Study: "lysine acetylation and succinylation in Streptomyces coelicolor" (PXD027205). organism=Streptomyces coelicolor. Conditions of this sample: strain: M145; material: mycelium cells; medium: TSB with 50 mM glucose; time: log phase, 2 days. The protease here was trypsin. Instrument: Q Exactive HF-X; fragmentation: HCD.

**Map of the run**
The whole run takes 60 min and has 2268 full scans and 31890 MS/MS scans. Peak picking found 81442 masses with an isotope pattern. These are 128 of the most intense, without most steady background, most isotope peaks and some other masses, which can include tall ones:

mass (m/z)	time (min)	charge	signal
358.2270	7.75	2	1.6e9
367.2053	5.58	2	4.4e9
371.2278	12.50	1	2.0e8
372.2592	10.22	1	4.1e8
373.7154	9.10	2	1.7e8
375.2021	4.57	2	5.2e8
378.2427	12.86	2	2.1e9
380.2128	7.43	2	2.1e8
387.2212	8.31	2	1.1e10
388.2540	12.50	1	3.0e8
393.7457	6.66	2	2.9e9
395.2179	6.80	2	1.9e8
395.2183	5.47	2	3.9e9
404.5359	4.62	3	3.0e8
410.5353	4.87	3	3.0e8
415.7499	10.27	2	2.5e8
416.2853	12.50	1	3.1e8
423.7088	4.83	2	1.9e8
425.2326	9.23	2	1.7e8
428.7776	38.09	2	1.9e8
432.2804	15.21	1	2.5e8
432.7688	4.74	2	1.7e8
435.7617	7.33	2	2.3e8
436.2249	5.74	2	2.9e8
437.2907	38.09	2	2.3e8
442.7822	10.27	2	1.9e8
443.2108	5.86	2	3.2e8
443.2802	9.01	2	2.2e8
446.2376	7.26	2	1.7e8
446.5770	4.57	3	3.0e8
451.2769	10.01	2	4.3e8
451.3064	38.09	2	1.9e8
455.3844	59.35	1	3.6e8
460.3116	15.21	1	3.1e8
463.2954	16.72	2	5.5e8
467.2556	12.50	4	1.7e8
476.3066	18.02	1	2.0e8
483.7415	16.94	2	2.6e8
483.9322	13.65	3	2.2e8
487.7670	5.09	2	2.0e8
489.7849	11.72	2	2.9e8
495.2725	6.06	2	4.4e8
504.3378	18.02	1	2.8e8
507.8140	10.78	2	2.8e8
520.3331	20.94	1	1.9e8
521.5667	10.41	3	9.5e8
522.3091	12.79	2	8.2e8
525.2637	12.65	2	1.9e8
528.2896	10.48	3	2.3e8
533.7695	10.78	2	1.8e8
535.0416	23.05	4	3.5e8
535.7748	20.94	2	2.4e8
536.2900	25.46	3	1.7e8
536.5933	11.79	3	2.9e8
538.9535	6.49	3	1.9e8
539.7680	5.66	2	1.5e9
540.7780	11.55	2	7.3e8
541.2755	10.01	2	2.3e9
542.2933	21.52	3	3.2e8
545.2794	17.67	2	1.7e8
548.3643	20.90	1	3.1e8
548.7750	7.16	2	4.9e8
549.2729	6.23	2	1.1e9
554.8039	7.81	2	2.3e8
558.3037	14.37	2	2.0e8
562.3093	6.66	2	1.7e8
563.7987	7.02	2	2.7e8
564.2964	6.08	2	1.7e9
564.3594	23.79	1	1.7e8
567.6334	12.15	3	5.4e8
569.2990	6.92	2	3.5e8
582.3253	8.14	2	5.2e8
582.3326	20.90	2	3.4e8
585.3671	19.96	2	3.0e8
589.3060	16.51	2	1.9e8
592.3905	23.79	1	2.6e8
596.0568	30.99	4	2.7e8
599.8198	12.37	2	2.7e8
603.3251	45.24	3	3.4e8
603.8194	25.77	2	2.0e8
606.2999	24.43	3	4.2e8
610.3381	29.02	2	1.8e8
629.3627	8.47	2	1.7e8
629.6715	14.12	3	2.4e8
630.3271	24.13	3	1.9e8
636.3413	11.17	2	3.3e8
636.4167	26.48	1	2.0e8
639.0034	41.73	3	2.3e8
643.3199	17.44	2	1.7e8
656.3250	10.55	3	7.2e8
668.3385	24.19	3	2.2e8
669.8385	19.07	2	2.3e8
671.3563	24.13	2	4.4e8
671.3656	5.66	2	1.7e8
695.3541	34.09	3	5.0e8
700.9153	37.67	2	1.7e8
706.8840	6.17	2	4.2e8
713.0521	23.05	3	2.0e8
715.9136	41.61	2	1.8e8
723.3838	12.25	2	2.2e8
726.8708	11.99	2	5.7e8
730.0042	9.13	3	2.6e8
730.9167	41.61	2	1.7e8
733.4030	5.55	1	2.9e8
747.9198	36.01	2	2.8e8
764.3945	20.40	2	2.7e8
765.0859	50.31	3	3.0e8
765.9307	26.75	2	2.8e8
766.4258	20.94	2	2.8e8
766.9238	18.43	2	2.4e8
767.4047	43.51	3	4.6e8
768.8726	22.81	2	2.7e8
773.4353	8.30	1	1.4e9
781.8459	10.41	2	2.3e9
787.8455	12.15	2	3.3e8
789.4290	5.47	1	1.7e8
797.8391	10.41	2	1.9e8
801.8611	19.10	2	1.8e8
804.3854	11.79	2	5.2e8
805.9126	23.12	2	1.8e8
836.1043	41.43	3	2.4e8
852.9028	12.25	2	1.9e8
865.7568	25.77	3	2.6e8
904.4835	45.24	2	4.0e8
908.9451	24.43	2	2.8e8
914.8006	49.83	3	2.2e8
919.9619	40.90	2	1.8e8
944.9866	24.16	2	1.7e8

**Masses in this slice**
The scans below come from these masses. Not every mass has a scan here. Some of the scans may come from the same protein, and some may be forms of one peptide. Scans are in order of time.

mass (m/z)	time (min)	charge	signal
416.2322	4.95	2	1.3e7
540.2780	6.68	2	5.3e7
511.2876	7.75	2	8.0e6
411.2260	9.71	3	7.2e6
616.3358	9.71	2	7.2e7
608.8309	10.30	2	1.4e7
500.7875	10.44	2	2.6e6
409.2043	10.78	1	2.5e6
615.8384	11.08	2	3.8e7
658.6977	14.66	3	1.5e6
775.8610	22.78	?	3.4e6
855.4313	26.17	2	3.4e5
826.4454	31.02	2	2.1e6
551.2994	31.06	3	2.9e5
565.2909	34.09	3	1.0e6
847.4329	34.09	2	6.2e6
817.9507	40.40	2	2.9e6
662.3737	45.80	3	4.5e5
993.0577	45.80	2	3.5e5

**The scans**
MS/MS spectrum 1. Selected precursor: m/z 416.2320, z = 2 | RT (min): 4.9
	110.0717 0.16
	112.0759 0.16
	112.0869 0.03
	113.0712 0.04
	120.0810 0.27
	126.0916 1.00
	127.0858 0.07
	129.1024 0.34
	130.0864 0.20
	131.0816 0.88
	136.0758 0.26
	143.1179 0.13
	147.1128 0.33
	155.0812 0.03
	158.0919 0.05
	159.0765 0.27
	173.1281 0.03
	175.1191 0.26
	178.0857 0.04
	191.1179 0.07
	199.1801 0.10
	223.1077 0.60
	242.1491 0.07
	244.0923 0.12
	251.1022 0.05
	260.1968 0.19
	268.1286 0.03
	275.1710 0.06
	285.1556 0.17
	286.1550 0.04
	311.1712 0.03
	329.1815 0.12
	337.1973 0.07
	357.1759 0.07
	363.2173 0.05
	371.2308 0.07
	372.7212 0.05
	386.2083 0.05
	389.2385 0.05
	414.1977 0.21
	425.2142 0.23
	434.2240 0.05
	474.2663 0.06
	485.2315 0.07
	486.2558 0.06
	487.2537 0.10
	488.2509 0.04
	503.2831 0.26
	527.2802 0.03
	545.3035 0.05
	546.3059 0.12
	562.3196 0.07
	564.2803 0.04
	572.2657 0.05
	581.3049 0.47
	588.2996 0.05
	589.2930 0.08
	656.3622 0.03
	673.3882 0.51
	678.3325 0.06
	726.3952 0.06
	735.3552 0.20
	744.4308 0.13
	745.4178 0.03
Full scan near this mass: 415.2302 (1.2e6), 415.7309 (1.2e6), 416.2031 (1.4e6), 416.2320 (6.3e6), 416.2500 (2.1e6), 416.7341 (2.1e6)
Interpretation: SAK(ac)NELK (99%)
From: Co-chaperone DjlA N-terminal domain-containing protein (SCO7481, Q93JB5)
Peaks accounted for:
ion	m/z
imm(K(ac)-NH3)	126.09
y1-H2O	129.10
y1-NH3	130.09
a2	131.08
imm(K(ac))	143.12
y1	147.11
b2	159.08
y2	260.20
b3-H2O	311.17
b3	329.18
y5 2+	337.20
int NEL	357.18
y3-H2O	371.23
y3	389.24
int K(ac)NE	414.20
b4-H2O	425.21
y4-NH3	486.26
y4	503.28
int K(ac)NEL	527.28
b5	572.27
y5-NH3	656.36
y5	673.39
y6	744.43

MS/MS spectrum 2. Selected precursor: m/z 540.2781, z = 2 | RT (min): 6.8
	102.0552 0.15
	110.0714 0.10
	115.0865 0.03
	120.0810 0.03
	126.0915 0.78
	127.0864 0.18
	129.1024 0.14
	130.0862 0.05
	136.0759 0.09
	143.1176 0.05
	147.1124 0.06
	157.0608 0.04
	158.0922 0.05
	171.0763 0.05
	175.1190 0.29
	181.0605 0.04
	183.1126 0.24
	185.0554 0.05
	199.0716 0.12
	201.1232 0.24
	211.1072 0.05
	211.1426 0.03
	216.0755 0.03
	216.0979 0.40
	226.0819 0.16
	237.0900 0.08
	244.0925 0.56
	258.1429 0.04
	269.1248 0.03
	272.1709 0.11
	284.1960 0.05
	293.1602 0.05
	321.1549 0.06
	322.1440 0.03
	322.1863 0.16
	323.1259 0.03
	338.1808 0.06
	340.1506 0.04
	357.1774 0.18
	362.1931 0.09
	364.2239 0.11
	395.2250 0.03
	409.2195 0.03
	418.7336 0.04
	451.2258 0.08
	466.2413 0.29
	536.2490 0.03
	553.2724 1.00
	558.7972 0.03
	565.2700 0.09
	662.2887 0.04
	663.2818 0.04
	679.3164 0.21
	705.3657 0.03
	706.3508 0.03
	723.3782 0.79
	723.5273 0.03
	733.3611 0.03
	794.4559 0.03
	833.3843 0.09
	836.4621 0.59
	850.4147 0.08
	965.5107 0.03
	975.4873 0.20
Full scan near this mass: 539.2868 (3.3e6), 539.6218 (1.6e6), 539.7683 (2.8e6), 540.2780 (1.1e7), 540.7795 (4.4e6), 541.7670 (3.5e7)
Interpretation: NELK(ac)SGAYR (99%)
From: Co-chaperone DjlA N-terminal domain-containing protein (SCO7481, Q93JB5)
Peaks accounted for:
ion	m/z
imm(E)	102.06
imm(K(ac)-NH3)	126.09
imm(Y)	136.08
imm(K(ac))	143.12
y1-NH3	158.09
y1	175.12
a2	216.10
b2-H2O	226.08
b2	244.09
int K(ac)S	258.14
int LK(ac)	284.20
y2-NH3	321.15
y2	338.18
b3-NH3	340.15
b3	357.18
y6 2+	362.19
y3	409.22
y7 2+	418.73
y4	466.24
y5-NH3	536.25
y5	553.27
y6-H2O	705.37
y6-NH3	706.35
y6	723.38
y7	836.46
y8	965.51

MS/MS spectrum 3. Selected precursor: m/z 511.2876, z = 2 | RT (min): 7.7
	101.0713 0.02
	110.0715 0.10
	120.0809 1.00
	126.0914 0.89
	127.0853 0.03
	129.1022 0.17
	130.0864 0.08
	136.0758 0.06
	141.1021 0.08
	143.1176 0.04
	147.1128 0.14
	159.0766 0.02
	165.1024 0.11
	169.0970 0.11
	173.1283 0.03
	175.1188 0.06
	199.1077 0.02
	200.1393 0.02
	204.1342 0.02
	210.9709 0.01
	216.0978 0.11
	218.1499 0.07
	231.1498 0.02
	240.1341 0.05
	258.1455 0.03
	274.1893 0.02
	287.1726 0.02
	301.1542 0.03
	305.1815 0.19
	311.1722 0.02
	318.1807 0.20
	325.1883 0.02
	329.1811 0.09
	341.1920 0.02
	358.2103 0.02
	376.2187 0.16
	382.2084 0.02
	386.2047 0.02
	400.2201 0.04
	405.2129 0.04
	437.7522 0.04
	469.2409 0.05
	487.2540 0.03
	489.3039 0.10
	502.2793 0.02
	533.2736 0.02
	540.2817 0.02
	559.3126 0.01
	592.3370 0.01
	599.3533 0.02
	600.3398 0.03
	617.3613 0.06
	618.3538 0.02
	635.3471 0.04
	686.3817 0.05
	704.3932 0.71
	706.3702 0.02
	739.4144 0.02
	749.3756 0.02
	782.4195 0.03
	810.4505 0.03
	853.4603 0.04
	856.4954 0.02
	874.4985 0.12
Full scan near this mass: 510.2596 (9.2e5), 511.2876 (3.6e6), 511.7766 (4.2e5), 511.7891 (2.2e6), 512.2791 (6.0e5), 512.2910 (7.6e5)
Interpretation: FK(ac)SQLASAK (99%)
From: Co-chaperone DjlA N-terminal domain-containing protein (SCO7481, Q93JB5)
Peaks accounted for:
ion	m/z
imm(Q)	101.07
imm(F)	120.08
imm(K(ac)-NH3)	126.09
y1-H2O	129.10
y1-NH3	130.09
imm(K(ac))	143.12
y1	147.11
int AS	159.08
y2-H2O	200.14
int SQ	216.10
y2	218.15
int K(ac)S-H2O	240.13
int K(ac)S	258.15
y3-H2O	287.17
b2-NH3	301.15
y3	305.18
int SQL-H2O	311.17
b2	318.18
int SQL	329.18
y4-H2O	358.21
y4	376.22
int K(ac)SQ	386.20
int SQLA	400.22
b3	405.21
y8 2+	437.75
y5	489.30
precursor-H2O 2+	502.28
b4	533.27
y6-H2O	599.35
y6-NH3	600.34
y6	617.36
y7-H2O	686.38
y7	704.39
y8-H2O	856.50
y8	874.50

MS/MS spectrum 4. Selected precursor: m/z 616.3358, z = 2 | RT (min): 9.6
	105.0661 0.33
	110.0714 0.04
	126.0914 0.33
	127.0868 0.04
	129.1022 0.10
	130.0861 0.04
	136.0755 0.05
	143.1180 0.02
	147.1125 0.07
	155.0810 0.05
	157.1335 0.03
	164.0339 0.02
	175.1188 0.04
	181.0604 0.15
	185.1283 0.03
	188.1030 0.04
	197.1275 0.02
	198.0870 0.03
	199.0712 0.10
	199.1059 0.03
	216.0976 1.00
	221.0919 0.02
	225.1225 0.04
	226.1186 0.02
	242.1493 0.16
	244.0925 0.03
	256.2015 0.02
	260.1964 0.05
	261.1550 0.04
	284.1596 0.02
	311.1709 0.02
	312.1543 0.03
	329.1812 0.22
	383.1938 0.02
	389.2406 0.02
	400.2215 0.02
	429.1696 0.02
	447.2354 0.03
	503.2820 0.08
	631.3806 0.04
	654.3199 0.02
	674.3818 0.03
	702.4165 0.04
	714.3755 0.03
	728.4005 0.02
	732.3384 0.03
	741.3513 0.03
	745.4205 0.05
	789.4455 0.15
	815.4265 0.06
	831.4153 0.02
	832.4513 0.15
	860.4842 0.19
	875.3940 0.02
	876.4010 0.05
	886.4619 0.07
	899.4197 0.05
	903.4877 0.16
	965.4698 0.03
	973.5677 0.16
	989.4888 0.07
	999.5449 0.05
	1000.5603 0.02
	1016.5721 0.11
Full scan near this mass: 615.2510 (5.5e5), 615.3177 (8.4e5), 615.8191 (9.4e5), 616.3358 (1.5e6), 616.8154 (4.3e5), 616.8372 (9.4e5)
Against scan 1, this peptide measures about 400.21 Da heavier. Shared peaks include that scan's y1, y2, y3 and y4.
Interpretation: SQLASAK(carb)NELK (90%)
From: Co-chaperone DjlA N-terminal domain-containing protein (SCO7481, Q93JB5)
Peaks accounted for:
ion	m/z
y1-H2O	129.10
y1-NH3	130.09
y1	147.11
int LA-CO	157.13
int LA	185.13
a2	188.10
b2-H2O	198.09
b2-NH3	199.07
b2	216.10
int QL	242.15
int NE	244.09
y2	260.20
b3-H2O	311.17
b3-NH3	312.15
b3	329.18
b4-NH3	383.19
y3	389.24
b4	400.22
y4	503.28
y5	674.38
y6	745.42
y7-NH3	815.43
y7	832.45
y8-NH3	886.46
y8	903.49
y9-NH3	999.54
y9	1016.57

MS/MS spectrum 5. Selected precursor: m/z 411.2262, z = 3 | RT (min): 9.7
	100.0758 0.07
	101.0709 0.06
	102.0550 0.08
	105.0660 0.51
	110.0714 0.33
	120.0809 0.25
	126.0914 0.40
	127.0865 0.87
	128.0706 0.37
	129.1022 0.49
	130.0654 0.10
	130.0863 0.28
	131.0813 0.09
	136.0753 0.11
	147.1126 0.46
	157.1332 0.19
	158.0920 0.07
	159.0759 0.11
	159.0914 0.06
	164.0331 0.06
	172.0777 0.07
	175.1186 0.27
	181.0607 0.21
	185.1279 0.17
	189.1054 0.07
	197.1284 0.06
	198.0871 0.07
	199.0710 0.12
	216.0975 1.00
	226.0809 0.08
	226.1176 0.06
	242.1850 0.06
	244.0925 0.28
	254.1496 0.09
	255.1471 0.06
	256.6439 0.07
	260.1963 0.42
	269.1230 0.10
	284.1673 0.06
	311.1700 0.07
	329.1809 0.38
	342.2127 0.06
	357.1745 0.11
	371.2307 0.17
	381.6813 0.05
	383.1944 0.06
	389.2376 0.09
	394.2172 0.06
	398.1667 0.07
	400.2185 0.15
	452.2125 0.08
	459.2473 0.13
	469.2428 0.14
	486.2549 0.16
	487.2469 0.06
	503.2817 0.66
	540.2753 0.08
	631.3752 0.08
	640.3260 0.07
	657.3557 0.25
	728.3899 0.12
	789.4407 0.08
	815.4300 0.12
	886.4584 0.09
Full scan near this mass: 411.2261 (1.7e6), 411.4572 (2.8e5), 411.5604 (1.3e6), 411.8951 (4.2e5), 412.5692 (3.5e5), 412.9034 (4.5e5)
Interpretation: SQLASAK(ac)NELK at M+1 (90%)
From: Co-chaperone DjlA N-terminal domain-containing protein (SCO7481, Q93JB5)
Peaks accounted for:
ion	m/z
imm(Q)	101.07
imm(E)	102.06
imm(K(ac)-NH3)	126.09
y1-H2O	129.10
y1-NH3	130.09
y1	147.11
b2-H2O	198.09
b2-NH3	199.07
b2	216.10
y2-H2O	242.19
y2	260.20
b3-H2O	311.17
b3	329.18
int NEL	357.17
y3-H2O	371.23
b4-NH3	383.19
y3	389.24
b4	400.22
b5-H2O	469.24
y4-NH3	486.25
b5	487.25
y4	503.28
b6-H2O	540.28
b7	728.39

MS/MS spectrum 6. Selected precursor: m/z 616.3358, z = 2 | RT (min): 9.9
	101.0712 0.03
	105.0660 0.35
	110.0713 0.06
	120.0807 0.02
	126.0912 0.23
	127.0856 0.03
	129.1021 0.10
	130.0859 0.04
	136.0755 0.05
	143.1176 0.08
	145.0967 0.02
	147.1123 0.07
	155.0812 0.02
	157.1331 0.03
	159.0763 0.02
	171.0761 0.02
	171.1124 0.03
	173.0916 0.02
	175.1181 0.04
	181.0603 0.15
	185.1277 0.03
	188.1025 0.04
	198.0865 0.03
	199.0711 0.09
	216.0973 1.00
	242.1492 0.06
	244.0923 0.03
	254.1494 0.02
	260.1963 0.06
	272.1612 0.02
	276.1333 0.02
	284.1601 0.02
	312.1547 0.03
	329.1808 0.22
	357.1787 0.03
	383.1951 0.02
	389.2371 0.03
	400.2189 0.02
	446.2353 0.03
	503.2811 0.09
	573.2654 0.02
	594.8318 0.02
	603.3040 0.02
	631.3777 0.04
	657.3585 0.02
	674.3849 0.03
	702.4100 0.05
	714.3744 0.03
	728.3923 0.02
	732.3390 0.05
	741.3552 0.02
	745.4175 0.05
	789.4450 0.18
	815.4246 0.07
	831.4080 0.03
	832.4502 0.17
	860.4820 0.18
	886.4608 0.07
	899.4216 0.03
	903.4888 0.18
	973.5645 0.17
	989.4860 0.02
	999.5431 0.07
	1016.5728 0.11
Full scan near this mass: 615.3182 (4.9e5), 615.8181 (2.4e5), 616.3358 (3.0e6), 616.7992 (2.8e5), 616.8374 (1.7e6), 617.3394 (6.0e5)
Same precursor as scan 4 and at about the same time. Shared peaks include that scan's y2, y3, y4, y5, y6, y7, y8 and y9.
Interpretation: SQLASAK(carb)NELK (90%)
From: Co-chaperone DjlA N-terminal domain-containing protein (SCO7481, Q93JB5)
Peaks accounted for:
ion	m/z
imm(Q)	101.07
y1-H2O	129.10
y1-NH3	130.09
y1	147.11
int LA-CO	157.13
int AS	159.08
int LA	185.13
a2	188.10
b2-H2O	198.09
b2-NH3	199.07
b2	216.10
int QL	242.15
int NE	244.09
int LAS-H2O	254.15
y2	260.20
int LAS	272.16
b3-NH3	312.15
b3	329.18
int NEL	357.18
b4-NH3	383.20
y3	389.24
b4	400.22
y4	503.28
y5-NH3	657.36
y5	674.38
y6-NH3	728.39
y6	745.42
y7-NH3	815.42
y7	832.45
y8-NH3	886.46
y8	903.49
y9-NH3	999.54
y9	1016.57

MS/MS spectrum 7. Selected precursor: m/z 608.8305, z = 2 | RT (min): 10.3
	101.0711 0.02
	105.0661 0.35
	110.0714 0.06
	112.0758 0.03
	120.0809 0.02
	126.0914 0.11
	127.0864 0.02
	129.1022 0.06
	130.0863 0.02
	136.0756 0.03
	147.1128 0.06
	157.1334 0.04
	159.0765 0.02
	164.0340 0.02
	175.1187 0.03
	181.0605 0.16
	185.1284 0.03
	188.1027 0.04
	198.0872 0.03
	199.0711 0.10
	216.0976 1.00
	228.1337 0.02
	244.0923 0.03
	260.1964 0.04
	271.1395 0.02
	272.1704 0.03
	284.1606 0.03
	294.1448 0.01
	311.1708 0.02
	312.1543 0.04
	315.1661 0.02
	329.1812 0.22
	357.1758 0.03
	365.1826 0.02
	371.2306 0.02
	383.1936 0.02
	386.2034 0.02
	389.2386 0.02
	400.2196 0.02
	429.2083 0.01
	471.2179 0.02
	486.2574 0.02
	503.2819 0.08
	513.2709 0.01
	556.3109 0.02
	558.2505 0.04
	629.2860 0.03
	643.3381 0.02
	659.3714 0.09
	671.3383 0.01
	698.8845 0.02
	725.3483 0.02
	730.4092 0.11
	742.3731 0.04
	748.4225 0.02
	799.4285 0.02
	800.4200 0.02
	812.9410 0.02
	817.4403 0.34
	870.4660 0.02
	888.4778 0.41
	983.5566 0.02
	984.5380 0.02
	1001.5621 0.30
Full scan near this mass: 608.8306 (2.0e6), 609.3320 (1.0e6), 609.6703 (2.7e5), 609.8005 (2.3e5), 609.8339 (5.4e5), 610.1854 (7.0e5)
Against scan 4, this peptide measures about 15.01 Da lighter. Recurring here: scan 4's b2, b3, b4, y1, y2, y3 and y4. Shifted by that mass: scan 4's y5 to 659.37, y6 to 730.41, y7 to 817.44, y8 to 888.48, y9 to 1001.56.
Interpretation: SQLASAK(fo)NELK (90%)
From: Co-chaperone DjlA N-terminal domain-containing protein (SCO7481, Q93JB5)
Peaks accounted for:
ion	m/z
imm(Q)	101.07
y1-H2O	129.10
y1-NH3	130.09
y1	147.11
int LA-CO	157.13
int AS	159.08
int LA	185.13
a2	188.10
b2-H2O	198.09
b2-NH3	199.07
b2	216.10
int AK(fo)	228.13
int NE	244.09
y2	260.20
int K(fo)N	271.14
b3-H2O	311.17
b3-NH3	312.15
int SAK(fo)	315.17
b3	329.18
int NEL	357.18
y3-H2O	371.23
b4-NH3	383.19
int ASAK(fo)	386.20
y3	389.24
b4	400.22
int SAK(fo)N	429.21
int AK(fo)NE	471.22
y4-NH3	486.26
y4	503.28
y10-H2O 2+	556.31
y5	659.37
y6	730.41
y7-H2O	799.43
y7-NH3	800.42
y7	817.44
y8-H2O	870.47
y8	888.48
y9-H2O	983.56
y9-NH3	984.54
y9	1001.56

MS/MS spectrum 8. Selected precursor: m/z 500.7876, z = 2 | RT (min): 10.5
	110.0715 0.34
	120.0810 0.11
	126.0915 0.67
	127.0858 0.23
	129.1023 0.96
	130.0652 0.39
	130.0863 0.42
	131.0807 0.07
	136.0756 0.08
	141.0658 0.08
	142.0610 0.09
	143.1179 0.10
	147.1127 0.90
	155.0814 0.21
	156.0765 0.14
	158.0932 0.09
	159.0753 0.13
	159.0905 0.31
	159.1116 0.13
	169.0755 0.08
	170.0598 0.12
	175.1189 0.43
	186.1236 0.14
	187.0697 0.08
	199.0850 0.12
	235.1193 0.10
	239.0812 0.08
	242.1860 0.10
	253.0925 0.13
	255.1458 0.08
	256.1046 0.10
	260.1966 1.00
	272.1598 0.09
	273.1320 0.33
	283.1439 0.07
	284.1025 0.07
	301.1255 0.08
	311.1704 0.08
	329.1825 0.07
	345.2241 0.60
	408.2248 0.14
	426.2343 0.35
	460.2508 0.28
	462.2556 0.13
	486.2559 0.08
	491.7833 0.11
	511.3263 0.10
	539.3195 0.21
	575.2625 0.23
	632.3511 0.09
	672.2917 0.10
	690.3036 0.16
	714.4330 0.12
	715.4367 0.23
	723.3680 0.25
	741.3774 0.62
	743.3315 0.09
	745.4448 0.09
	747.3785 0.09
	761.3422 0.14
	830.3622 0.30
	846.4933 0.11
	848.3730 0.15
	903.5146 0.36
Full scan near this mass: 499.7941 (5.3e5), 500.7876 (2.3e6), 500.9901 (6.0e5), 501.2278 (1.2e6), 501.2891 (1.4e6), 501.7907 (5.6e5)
Interpretation: PGTK(ac)LSDIK (99%)
From: Prephenate dehydratase (pheA, Q9ZBX0)
Peaks accounted for:
ion	m/z
imm(K(ac)-NH3)	126.09
a2	127.09
y1-H2O	129.10
y1-NH3	130.09
imm(K(ac))	143.12
y1	147.11
b2	155.08
y2-H2O	242.19
y2	260.20
int GTK(ac)-H2O	311.17
int GTK(ac)	329.18
b4-H2O	408.22
b4	426.23
y4	462.26
int K(ac)LSD	486.26
precursor-H2O 2+	491.78
a5	511.33
b5	539.32
b7-H2O	723.37
b7	741.38
y6	745.44
y7	846.49
y8	903.51

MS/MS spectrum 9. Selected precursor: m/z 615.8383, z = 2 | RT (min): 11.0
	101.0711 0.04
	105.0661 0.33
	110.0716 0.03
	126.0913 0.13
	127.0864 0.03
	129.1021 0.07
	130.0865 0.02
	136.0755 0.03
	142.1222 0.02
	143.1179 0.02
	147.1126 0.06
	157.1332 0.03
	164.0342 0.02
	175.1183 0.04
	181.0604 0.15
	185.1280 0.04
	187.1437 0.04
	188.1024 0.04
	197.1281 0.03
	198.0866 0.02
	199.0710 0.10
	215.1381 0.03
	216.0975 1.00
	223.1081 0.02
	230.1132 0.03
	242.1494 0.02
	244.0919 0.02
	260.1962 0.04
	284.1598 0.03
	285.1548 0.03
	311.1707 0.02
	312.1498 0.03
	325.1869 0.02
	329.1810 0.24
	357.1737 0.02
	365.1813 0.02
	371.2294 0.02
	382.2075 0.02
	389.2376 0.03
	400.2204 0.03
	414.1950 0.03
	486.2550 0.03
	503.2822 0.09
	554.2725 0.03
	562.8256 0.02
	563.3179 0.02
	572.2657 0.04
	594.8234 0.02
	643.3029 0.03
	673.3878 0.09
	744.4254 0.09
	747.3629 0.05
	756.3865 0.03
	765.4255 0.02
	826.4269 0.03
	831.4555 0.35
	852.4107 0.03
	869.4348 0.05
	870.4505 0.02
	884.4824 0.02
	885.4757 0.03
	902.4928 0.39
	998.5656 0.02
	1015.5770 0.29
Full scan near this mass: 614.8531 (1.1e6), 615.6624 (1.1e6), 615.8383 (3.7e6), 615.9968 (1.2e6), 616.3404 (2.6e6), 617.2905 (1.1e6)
Against scan 1, the neutral mass is about 399.21 Da heavier. Shared peaks include scan 1's y1, y2, y3, y4, y5 and y6.
Interpretation: SQLASAK(ac)NELK (99%)
From: Co-chaperone DjlA N-terminal domain-containing protein (SCO7481, Q93JB5)
Peaks accounted for:
ion	m/z
imm(Q)	101.07
imm(K(ac)-NH3)	126.09
y1-H2O	129.10
y1-NH3	130.09
imm(K(ac))	143.12
y1	147.11
int LA-CO	157.13
int LA	185.13
a2	188.10
b2-H2O	198.09
b2-NH3	199.07
b2	216.10
int ASA	230.11
int QL	242.15
int NE	244.09
y2	260.20
int K(ac)N	285.15
b3-H2O	311.17
b3	329.18
int NEL	357.17
y3-H2O	371.23
b4-H2O	382.21
y3	389.24
b4	400.22
int K(ac)NE	414.20
y4-NH3	486.26
y4	503.28
y10-H2O 2+	563.32
y5	673.39
y6	744.43
y7	831.46
y8-H2O	884.48
y8	902.49
y9	1015.58

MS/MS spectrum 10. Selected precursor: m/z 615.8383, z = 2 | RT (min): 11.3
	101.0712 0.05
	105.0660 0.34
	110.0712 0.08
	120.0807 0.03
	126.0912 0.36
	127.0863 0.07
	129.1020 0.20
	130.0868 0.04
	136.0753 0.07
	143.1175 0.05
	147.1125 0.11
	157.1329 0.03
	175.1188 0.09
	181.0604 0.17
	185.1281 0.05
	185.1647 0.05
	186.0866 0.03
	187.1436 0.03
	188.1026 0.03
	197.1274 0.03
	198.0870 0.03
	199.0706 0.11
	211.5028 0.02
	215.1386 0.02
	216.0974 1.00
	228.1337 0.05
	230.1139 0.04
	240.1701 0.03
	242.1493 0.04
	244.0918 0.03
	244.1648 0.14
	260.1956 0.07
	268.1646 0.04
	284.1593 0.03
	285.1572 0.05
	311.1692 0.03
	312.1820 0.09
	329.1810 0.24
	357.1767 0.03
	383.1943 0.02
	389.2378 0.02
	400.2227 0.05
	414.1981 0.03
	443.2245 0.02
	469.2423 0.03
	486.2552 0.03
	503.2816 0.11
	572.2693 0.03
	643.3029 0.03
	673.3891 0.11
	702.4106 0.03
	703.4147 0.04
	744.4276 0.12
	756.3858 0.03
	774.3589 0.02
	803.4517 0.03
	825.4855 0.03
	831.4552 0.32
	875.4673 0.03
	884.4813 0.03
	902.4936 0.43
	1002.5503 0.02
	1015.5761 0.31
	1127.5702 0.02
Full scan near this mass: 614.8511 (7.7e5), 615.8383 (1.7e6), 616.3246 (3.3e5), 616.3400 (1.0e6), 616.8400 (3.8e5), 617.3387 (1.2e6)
Same precursor as scan 9 and at about the same time. Shared peaks include that scan's y2, y3, y4, y5, y6, y7, y8 and y9.
Interpretation: SQLASAK(ac)NELK (99%)
From: Co-chaperone DjlA N-terminal domain-containing protein (SCO7481, Q93JB5)
Peaks accounted for:
ion	m/z
imm(Q)	101.07
imm(K(ac)-NH3)	126.09
y1-H2O	129.10
y1-NH3	130.09
imm(K(ac))	143.12
y1	147.11
int LA-CO	157.13
int LA	185.13
a2	188.10
b2-H2O	198.09
b2-NH3	199.07
b2	216.10
int ASA	230.11
int QL	242.15
int NE	244.09
y2	260.20
int K(ac)N	285.16
b3-H2O	311.17
b3	329.18
int NEL	357.18
b4-NH3	383.19
y3	389.24
b4	400.22
int K(ac)NE	414.20
int SAK(ac)N	443.22
b5-H2O	469.24
y4-NH3	486.26
y4	503.28
y5	673.39
y6	744.43
y7	831.46
y8-H2O	884.48
y8	902.49
y9	1015.58

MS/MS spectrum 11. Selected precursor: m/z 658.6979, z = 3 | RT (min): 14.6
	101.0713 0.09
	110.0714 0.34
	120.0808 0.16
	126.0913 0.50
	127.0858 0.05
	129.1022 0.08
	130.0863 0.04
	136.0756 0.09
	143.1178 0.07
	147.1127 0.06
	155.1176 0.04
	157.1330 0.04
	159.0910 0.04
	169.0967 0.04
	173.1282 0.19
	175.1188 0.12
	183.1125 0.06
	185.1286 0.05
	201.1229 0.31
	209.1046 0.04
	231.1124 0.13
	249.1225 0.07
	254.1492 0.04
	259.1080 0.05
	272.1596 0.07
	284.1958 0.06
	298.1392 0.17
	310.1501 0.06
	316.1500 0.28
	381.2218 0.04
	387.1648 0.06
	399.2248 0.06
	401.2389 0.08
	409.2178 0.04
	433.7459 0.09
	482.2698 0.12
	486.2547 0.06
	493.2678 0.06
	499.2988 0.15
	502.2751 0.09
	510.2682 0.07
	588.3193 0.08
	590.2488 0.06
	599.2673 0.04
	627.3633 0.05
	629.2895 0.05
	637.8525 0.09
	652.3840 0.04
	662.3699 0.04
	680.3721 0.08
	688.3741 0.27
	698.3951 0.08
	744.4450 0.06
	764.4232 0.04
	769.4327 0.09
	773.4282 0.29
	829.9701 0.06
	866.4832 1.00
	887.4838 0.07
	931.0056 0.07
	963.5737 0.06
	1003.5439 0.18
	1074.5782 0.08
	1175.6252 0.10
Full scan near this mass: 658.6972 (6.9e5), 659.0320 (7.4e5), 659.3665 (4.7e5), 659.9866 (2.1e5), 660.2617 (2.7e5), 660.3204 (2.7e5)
Interpretation: LSDIK(ac)TVTAHPAAQPQVR (99%)
From: Prephenate dehydratase (pheA, Q9ZBX0)
Peaks accounted for:
ion	m/z
imm(Q)	101.07
imm(H)	110.07
imm(K(ac)-NH3)	126.09
imm(K(ac))	143.12
int PA	169.10
a2	173.13
y1	175.12
b2-H2O	183.11
b2	201.12
int AH	209.10
int K(ac)T-H2O	254.15
int K(ac)T	272.16
int IK(ac)	284.20
b3-H2O	298.14
int TAH	310.15
b3	316.15
int DIK(ac)	399.22
int VTAH	409.22
y8 2+	433.75
y4-NH3	482.27
int SDIK(ac)	486.25
y4	499.30
y9 2+	502.28
y11 2+	588.32
y5	627.36
y12 2+	637.85
y13 2+	688.37
y6	698.40
y14-H2O 2+	764.42
y7	769.43
y14 2+	773.43
y15 2+	829.97
y8	866.48
y16 2+	887.48
y17 2+	931.01
y9	1003.54
y10	1074.58
y11	1175.63

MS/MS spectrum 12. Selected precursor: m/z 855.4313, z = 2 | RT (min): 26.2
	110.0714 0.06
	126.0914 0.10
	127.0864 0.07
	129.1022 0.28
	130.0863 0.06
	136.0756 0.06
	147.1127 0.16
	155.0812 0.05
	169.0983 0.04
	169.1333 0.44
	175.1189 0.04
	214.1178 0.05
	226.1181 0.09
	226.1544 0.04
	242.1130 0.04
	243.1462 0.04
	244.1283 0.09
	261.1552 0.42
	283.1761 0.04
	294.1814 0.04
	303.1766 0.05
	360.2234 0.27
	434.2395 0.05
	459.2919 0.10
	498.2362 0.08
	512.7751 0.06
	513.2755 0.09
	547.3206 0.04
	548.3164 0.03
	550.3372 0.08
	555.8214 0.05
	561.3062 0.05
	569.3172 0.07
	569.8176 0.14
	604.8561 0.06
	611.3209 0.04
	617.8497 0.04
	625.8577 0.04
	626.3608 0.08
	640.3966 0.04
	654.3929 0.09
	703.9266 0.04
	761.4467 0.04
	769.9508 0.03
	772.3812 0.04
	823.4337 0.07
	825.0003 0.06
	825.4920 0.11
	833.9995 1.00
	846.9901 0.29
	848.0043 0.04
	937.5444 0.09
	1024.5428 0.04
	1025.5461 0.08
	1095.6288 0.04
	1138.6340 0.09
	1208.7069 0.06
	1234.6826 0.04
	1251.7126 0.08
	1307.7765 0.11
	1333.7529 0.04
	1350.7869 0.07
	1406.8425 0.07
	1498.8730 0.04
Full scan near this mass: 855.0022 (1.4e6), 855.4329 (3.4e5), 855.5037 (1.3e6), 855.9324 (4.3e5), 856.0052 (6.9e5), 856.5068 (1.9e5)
Interpretation: PGSSSGGSK(ac)AQLIGM(ox)FK (70%)
From: Co-chaperone DjlA N-terminal domain-containing protein (SCO7481, Q93JB5), if the peptide is right
Peaks accounted for:
ion	m/z
imm(K(ac)-NH3)	126.09
a2	127.09
y1-H2O	129.10
y1-NH3	130.09
y1	147.11
b2	155.08
a3	214.12
b3	242.11
y2	294.18
y4-CH4SO	434.24
y4	498.24
y5-CH4SO	547.32
y5	611.32
precursor-CH4SO 2+	823.43

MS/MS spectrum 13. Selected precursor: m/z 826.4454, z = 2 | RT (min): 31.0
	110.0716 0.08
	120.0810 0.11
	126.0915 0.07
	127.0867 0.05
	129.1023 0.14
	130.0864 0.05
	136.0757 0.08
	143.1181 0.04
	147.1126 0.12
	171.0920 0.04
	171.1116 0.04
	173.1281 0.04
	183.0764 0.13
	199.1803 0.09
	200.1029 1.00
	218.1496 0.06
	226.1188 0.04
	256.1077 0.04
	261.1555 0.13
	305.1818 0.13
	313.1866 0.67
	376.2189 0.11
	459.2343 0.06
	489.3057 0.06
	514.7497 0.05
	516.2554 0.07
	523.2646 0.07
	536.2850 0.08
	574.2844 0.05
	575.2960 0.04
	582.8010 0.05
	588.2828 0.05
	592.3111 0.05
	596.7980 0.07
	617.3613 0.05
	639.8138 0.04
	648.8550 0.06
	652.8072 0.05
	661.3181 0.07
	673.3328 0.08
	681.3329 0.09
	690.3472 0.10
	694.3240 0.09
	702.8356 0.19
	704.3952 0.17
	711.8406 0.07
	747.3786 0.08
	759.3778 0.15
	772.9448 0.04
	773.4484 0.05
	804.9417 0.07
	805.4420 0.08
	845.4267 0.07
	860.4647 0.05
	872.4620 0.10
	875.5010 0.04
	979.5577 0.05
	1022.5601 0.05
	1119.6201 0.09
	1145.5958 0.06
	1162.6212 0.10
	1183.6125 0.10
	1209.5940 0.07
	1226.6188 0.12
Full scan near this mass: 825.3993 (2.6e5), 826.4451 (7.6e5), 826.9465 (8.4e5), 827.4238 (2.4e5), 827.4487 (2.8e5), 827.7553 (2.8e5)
Against scan 3, the neutral mass is about 630.32 Da heavier. Recurring here: scan 3's y1, y2, y3, y4, y5, y6 and y7.
Interpretation: AQLIGM(ox)FK(carb)SQLASAK (90%)
From: Co-chaperone DjlA N-terminal domain-containing protein (SCO7481, Q93JB5)
Peaks accounted for:
ion	m/z
imm(F)	120.08
y1-H2O	129.10
y1-NH3	130.09
int IG-CO	143.12
y1	147.11
int IG	171.11
b2-NH3	183.08
b2	200.10
y2	218.15
y3	305.18
b3	313.19
y4	376.22
y5	489.31
y6	617.36
y7	704.40
b7-H2O	759.38
y8	875.50
y9	1022.56
y11-CH4SO	1162.62
y11-NH3	1209.59
y11	1226.62

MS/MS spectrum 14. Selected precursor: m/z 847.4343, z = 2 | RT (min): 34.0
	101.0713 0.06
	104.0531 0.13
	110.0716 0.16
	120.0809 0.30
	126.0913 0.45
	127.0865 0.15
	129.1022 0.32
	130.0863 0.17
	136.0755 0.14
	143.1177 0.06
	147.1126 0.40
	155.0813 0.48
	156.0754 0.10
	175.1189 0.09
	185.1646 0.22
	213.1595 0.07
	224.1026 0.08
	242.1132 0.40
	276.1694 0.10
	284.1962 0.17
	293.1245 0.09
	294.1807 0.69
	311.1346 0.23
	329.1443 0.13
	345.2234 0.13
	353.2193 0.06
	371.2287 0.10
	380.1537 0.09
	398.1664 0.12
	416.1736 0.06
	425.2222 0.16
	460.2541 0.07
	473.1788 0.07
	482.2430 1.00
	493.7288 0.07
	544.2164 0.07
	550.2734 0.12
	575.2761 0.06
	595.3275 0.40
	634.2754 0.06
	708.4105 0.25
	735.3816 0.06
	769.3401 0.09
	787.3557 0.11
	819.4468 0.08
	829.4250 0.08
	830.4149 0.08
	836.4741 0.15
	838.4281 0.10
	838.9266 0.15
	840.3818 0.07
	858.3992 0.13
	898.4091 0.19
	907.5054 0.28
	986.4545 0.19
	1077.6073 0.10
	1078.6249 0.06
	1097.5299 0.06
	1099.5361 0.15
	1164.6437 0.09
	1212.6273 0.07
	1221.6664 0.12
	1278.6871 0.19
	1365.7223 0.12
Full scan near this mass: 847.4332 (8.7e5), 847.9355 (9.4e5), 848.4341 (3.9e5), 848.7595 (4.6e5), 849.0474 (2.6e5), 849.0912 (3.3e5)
Interpretation: PGSSSGGSK(ac)AQLIGMFK (99%)
From: Co-chaperone DjlA N-terminal domain-containing protein (SCO7481, Q93JB5)
Peaks accounted for:
ion	m/z
imm(Q)	101.07
imm(M)	104.05
imm(F)	120.08
imm(K(ac)-NH3)	126.09
a2	127.09
y1-H2O	129.10
y1-NH3	130.09
imm(K(ac))	143.12
y1	147.11
b2	155.08
b3-H2O	224.10
b3	242.11
y2-H2O	276.17
int LIG	284.20
y2	294.18
b4-H2O	311.13
b4	329.14
b5-H2O	398.17
b5	416.17
y3	425.22
y4	482.24
b11 2+	493.73
b12 2+	550.27
y5	595.33
y6	708.41
b9-H2O	769.34
b9	787.36
y7-NH3	819.45
y7	836.47
precursor-H2O 2+	838.43
precursor-NH3 2+	838.93
b10-H2O	840.38
b10	858.40
y8	907.51
b11	986.45
y9	1077.61
b12	1099.54
y10	1164.64
b13	1212.63
y11	1221.67
y12	1278.69
y13	1365.72

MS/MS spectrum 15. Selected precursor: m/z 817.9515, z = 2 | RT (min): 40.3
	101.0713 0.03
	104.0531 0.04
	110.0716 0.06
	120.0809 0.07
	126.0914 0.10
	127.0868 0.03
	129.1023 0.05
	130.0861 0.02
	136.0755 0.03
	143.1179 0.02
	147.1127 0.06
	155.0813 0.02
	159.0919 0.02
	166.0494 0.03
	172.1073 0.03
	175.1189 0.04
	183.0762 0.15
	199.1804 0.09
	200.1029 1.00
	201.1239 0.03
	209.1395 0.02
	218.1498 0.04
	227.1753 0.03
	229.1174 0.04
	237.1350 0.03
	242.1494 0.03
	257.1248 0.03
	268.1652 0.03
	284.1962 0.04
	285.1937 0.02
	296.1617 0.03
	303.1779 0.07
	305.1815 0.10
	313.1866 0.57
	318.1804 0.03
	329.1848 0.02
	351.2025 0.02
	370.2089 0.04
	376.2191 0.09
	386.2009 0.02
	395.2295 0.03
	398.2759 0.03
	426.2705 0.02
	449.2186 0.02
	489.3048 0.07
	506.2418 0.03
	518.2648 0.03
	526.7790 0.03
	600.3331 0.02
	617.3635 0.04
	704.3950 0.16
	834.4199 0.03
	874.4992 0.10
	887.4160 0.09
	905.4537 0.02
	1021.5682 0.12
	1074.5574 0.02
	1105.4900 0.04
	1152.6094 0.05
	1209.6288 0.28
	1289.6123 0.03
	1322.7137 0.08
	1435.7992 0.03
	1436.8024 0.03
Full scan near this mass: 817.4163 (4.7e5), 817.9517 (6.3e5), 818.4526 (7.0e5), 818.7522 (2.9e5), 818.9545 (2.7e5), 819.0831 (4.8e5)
Against scan 3, the neutral mass is about 613.33 Da heavier. Recurring here: scan 3's y1, y2, y3, y4, y5, y6, y7 and y8.
Interpretation: AQLIGMFK(ac)SQLASAK (99%)
From: Co-chaperone DjlA N-terminal domain-containing protein (SCO7481, Q93JB5)
Peaks accounted for:
ion	m/z
imm(Q)	101.07
imm(M)	104.05
imm(F)	120.08
imm(K(ac)-NH3)	126.09
y1-H2O	129.10
y1-NH3	130.09
imm(K(ac))	143.12
y1	147.11
a2	172.11
b2-NH3	183.08
int LI-CO	199.18
b2	200.10
y2-NH3	201.12
y2	218.15
int LI	227.18
int QL	242.15
int LIG	284.20
a3	285.19
b3-NH3	296.16
y3	305.18
b3	313.19
int FK(ac)	318.18
int SQL	329.18
y4	376.22
int K(ac)SQ	386.20
a4	398.28
b4	426.27
int MFK(ac)	449.22
y5	489.30
int GMFK(ac)	506.24
y6-NH3	600.33
y6	617.36
y7	704.40
y8	874.50
y9	1021.57
y10	1152.61
y11	1209.63
y12	1322.71
y13	1435.80
y13 isotope	1436.80

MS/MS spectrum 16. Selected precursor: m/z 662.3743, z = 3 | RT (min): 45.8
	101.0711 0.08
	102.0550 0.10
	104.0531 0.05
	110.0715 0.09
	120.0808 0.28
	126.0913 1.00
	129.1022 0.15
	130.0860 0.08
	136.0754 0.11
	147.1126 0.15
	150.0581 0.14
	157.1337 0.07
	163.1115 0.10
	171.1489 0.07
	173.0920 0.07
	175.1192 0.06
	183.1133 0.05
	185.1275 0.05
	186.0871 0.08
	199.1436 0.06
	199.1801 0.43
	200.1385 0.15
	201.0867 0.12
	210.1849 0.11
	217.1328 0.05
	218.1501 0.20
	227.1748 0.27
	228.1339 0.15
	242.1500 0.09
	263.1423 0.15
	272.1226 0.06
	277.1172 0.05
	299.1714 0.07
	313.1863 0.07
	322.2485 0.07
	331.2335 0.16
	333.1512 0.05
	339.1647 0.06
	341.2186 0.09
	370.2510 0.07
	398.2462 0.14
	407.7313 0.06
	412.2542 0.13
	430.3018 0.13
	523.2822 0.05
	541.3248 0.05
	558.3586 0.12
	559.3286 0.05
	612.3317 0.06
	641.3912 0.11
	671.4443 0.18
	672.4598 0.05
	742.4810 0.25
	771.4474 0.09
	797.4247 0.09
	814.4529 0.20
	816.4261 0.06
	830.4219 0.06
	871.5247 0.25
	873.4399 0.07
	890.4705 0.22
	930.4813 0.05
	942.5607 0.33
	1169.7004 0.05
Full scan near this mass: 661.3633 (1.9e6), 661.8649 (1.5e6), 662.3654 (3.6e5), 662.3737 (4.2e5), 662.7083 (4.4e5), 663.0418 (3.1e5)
Interpretation: LLANFEQGK(ac)AEALQVIAK (99%)
From: Co-chaperone DjlA N-terminal domain-containing protein (SCO7481, Q93JB5)
Peaks accounted for:
ion	m/z
imm(Q)	101.07
imm(E)	102.06
imm(F)	120.08
imm(K(ac)-NH3)	126.09
y1-H2O	129.10
y1-NH3	130.09
y1	147.11
a2	199.18
y2-H2O	200.14
y2	218.15
b2	227.17
int AEA	272.12
int LAN	299.17
int ALQ	313.19
y3	331.23
int LQV	341.22
b4	412.25
y4	430.30
y5	558.36
b5	559.33
y6	671.44
y7	742.48
b7	816.43
y8	871.52
b8	873.44
y9	942.56

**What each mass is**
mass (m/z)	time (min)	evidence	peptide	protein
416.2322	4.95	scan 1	SAK(ac)NELK	Co-chaperone DjlA N-terminal domain-containing protein (Q93JB5)
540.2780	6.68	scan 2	NELK(ac)SGAYR	Co-chaperone DjlA N-terminal domain-containing protein (Q93JB5)
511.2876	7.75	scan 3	FK(ac)SQLASAK	Co-chaperone DjlA N-terminal domain-containing protein (Q93JB5)
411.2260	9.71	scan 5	SQLASAK(ac)NELK at M+1	Co-chaperone DjlA N-terminal domain-containing protein (Q93JB5)
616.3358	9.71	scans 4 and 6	SQLASAK(carb)NELK	Co-chaperone DjlA N-terminal domain-containing protein (Q93JB5)
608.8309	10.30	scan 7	SQLASAK(fo)NELK	Co-chaperone DjlA N-terminal domain-containing protein (Q93JB5)
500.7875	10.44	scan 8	PGTK(ac)LSDIK	pheA
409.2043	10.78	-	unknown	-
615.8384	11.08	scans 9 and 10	SQLASAK(ac)NELK	Co-chaperone DjlA N-terminal domain-containing protein (Q93JB5)
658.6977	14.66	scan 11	LSDIK(ac)TVTAHPAAQPQVR	pheA
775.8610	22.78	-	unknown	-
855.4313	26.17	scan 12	PGSSSGGSK(ac)AQLIGM(ox)FK (uncertain)	Co-chaperone DjlA N-terminal domain-containing protein (Q93JB5), if the peptide is right
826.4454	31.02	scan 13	AQLIGM(ox)FK(carb)SQLASAK	Co-chaperone DjlA N-terminal domain-containing protein (Q93JB5)
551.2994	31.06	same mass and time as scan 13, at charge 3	AQLIGM(ox)FK(carb)SQLASAK	Co-chaperone DjlA N-terminal domain-containing protein (Q93JB5)
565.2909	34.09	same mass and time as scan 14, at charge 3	PGSSSGGSK(ac)AQLIGMFK	Co-chaperone DjlA N-terminal domain-containing protein (Q93JB5)
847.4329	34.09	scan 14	PGSSSGGSK(ac)AQLIGMFK	Co-chaperone DjlA N-terminal domain-containing protein (Q93JB5)
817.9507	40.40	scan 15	AQLIGMFK(ac)SQLASAK	Co-chaperone DjlA N-terminal domain-containing protein (Q93JB5)
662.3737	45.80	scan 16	LLANFEQGK(ac)AEALQVIAK	Co-chaperone DjlA N-terminal domain-containing protein (Q93JB5)
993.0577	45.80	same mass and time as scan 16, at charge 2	LLANFEQGK(ac)AEALQVIAK	Co-chaperone DjlA N-terminal domain-containing protein (Q93JB5)

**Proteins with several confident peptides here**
- Scans 1, 2, 3, 4, 5, 6, 7, 9, 10, 13, 14, 15 and 16: 7 peptides of Co-chaperone DjlA N-terminal domain-containing protein (SCO7481, Q93JB5). These scans cover residues 39-71 and 125-142 of its 191 residues. Scan 12 may belong here too.
- Scans 8 and 11: 2 peptides of Prephenate dehydratase (pheA, Q9ZBX0). These scans cover residues 94-115 of its 310 residues.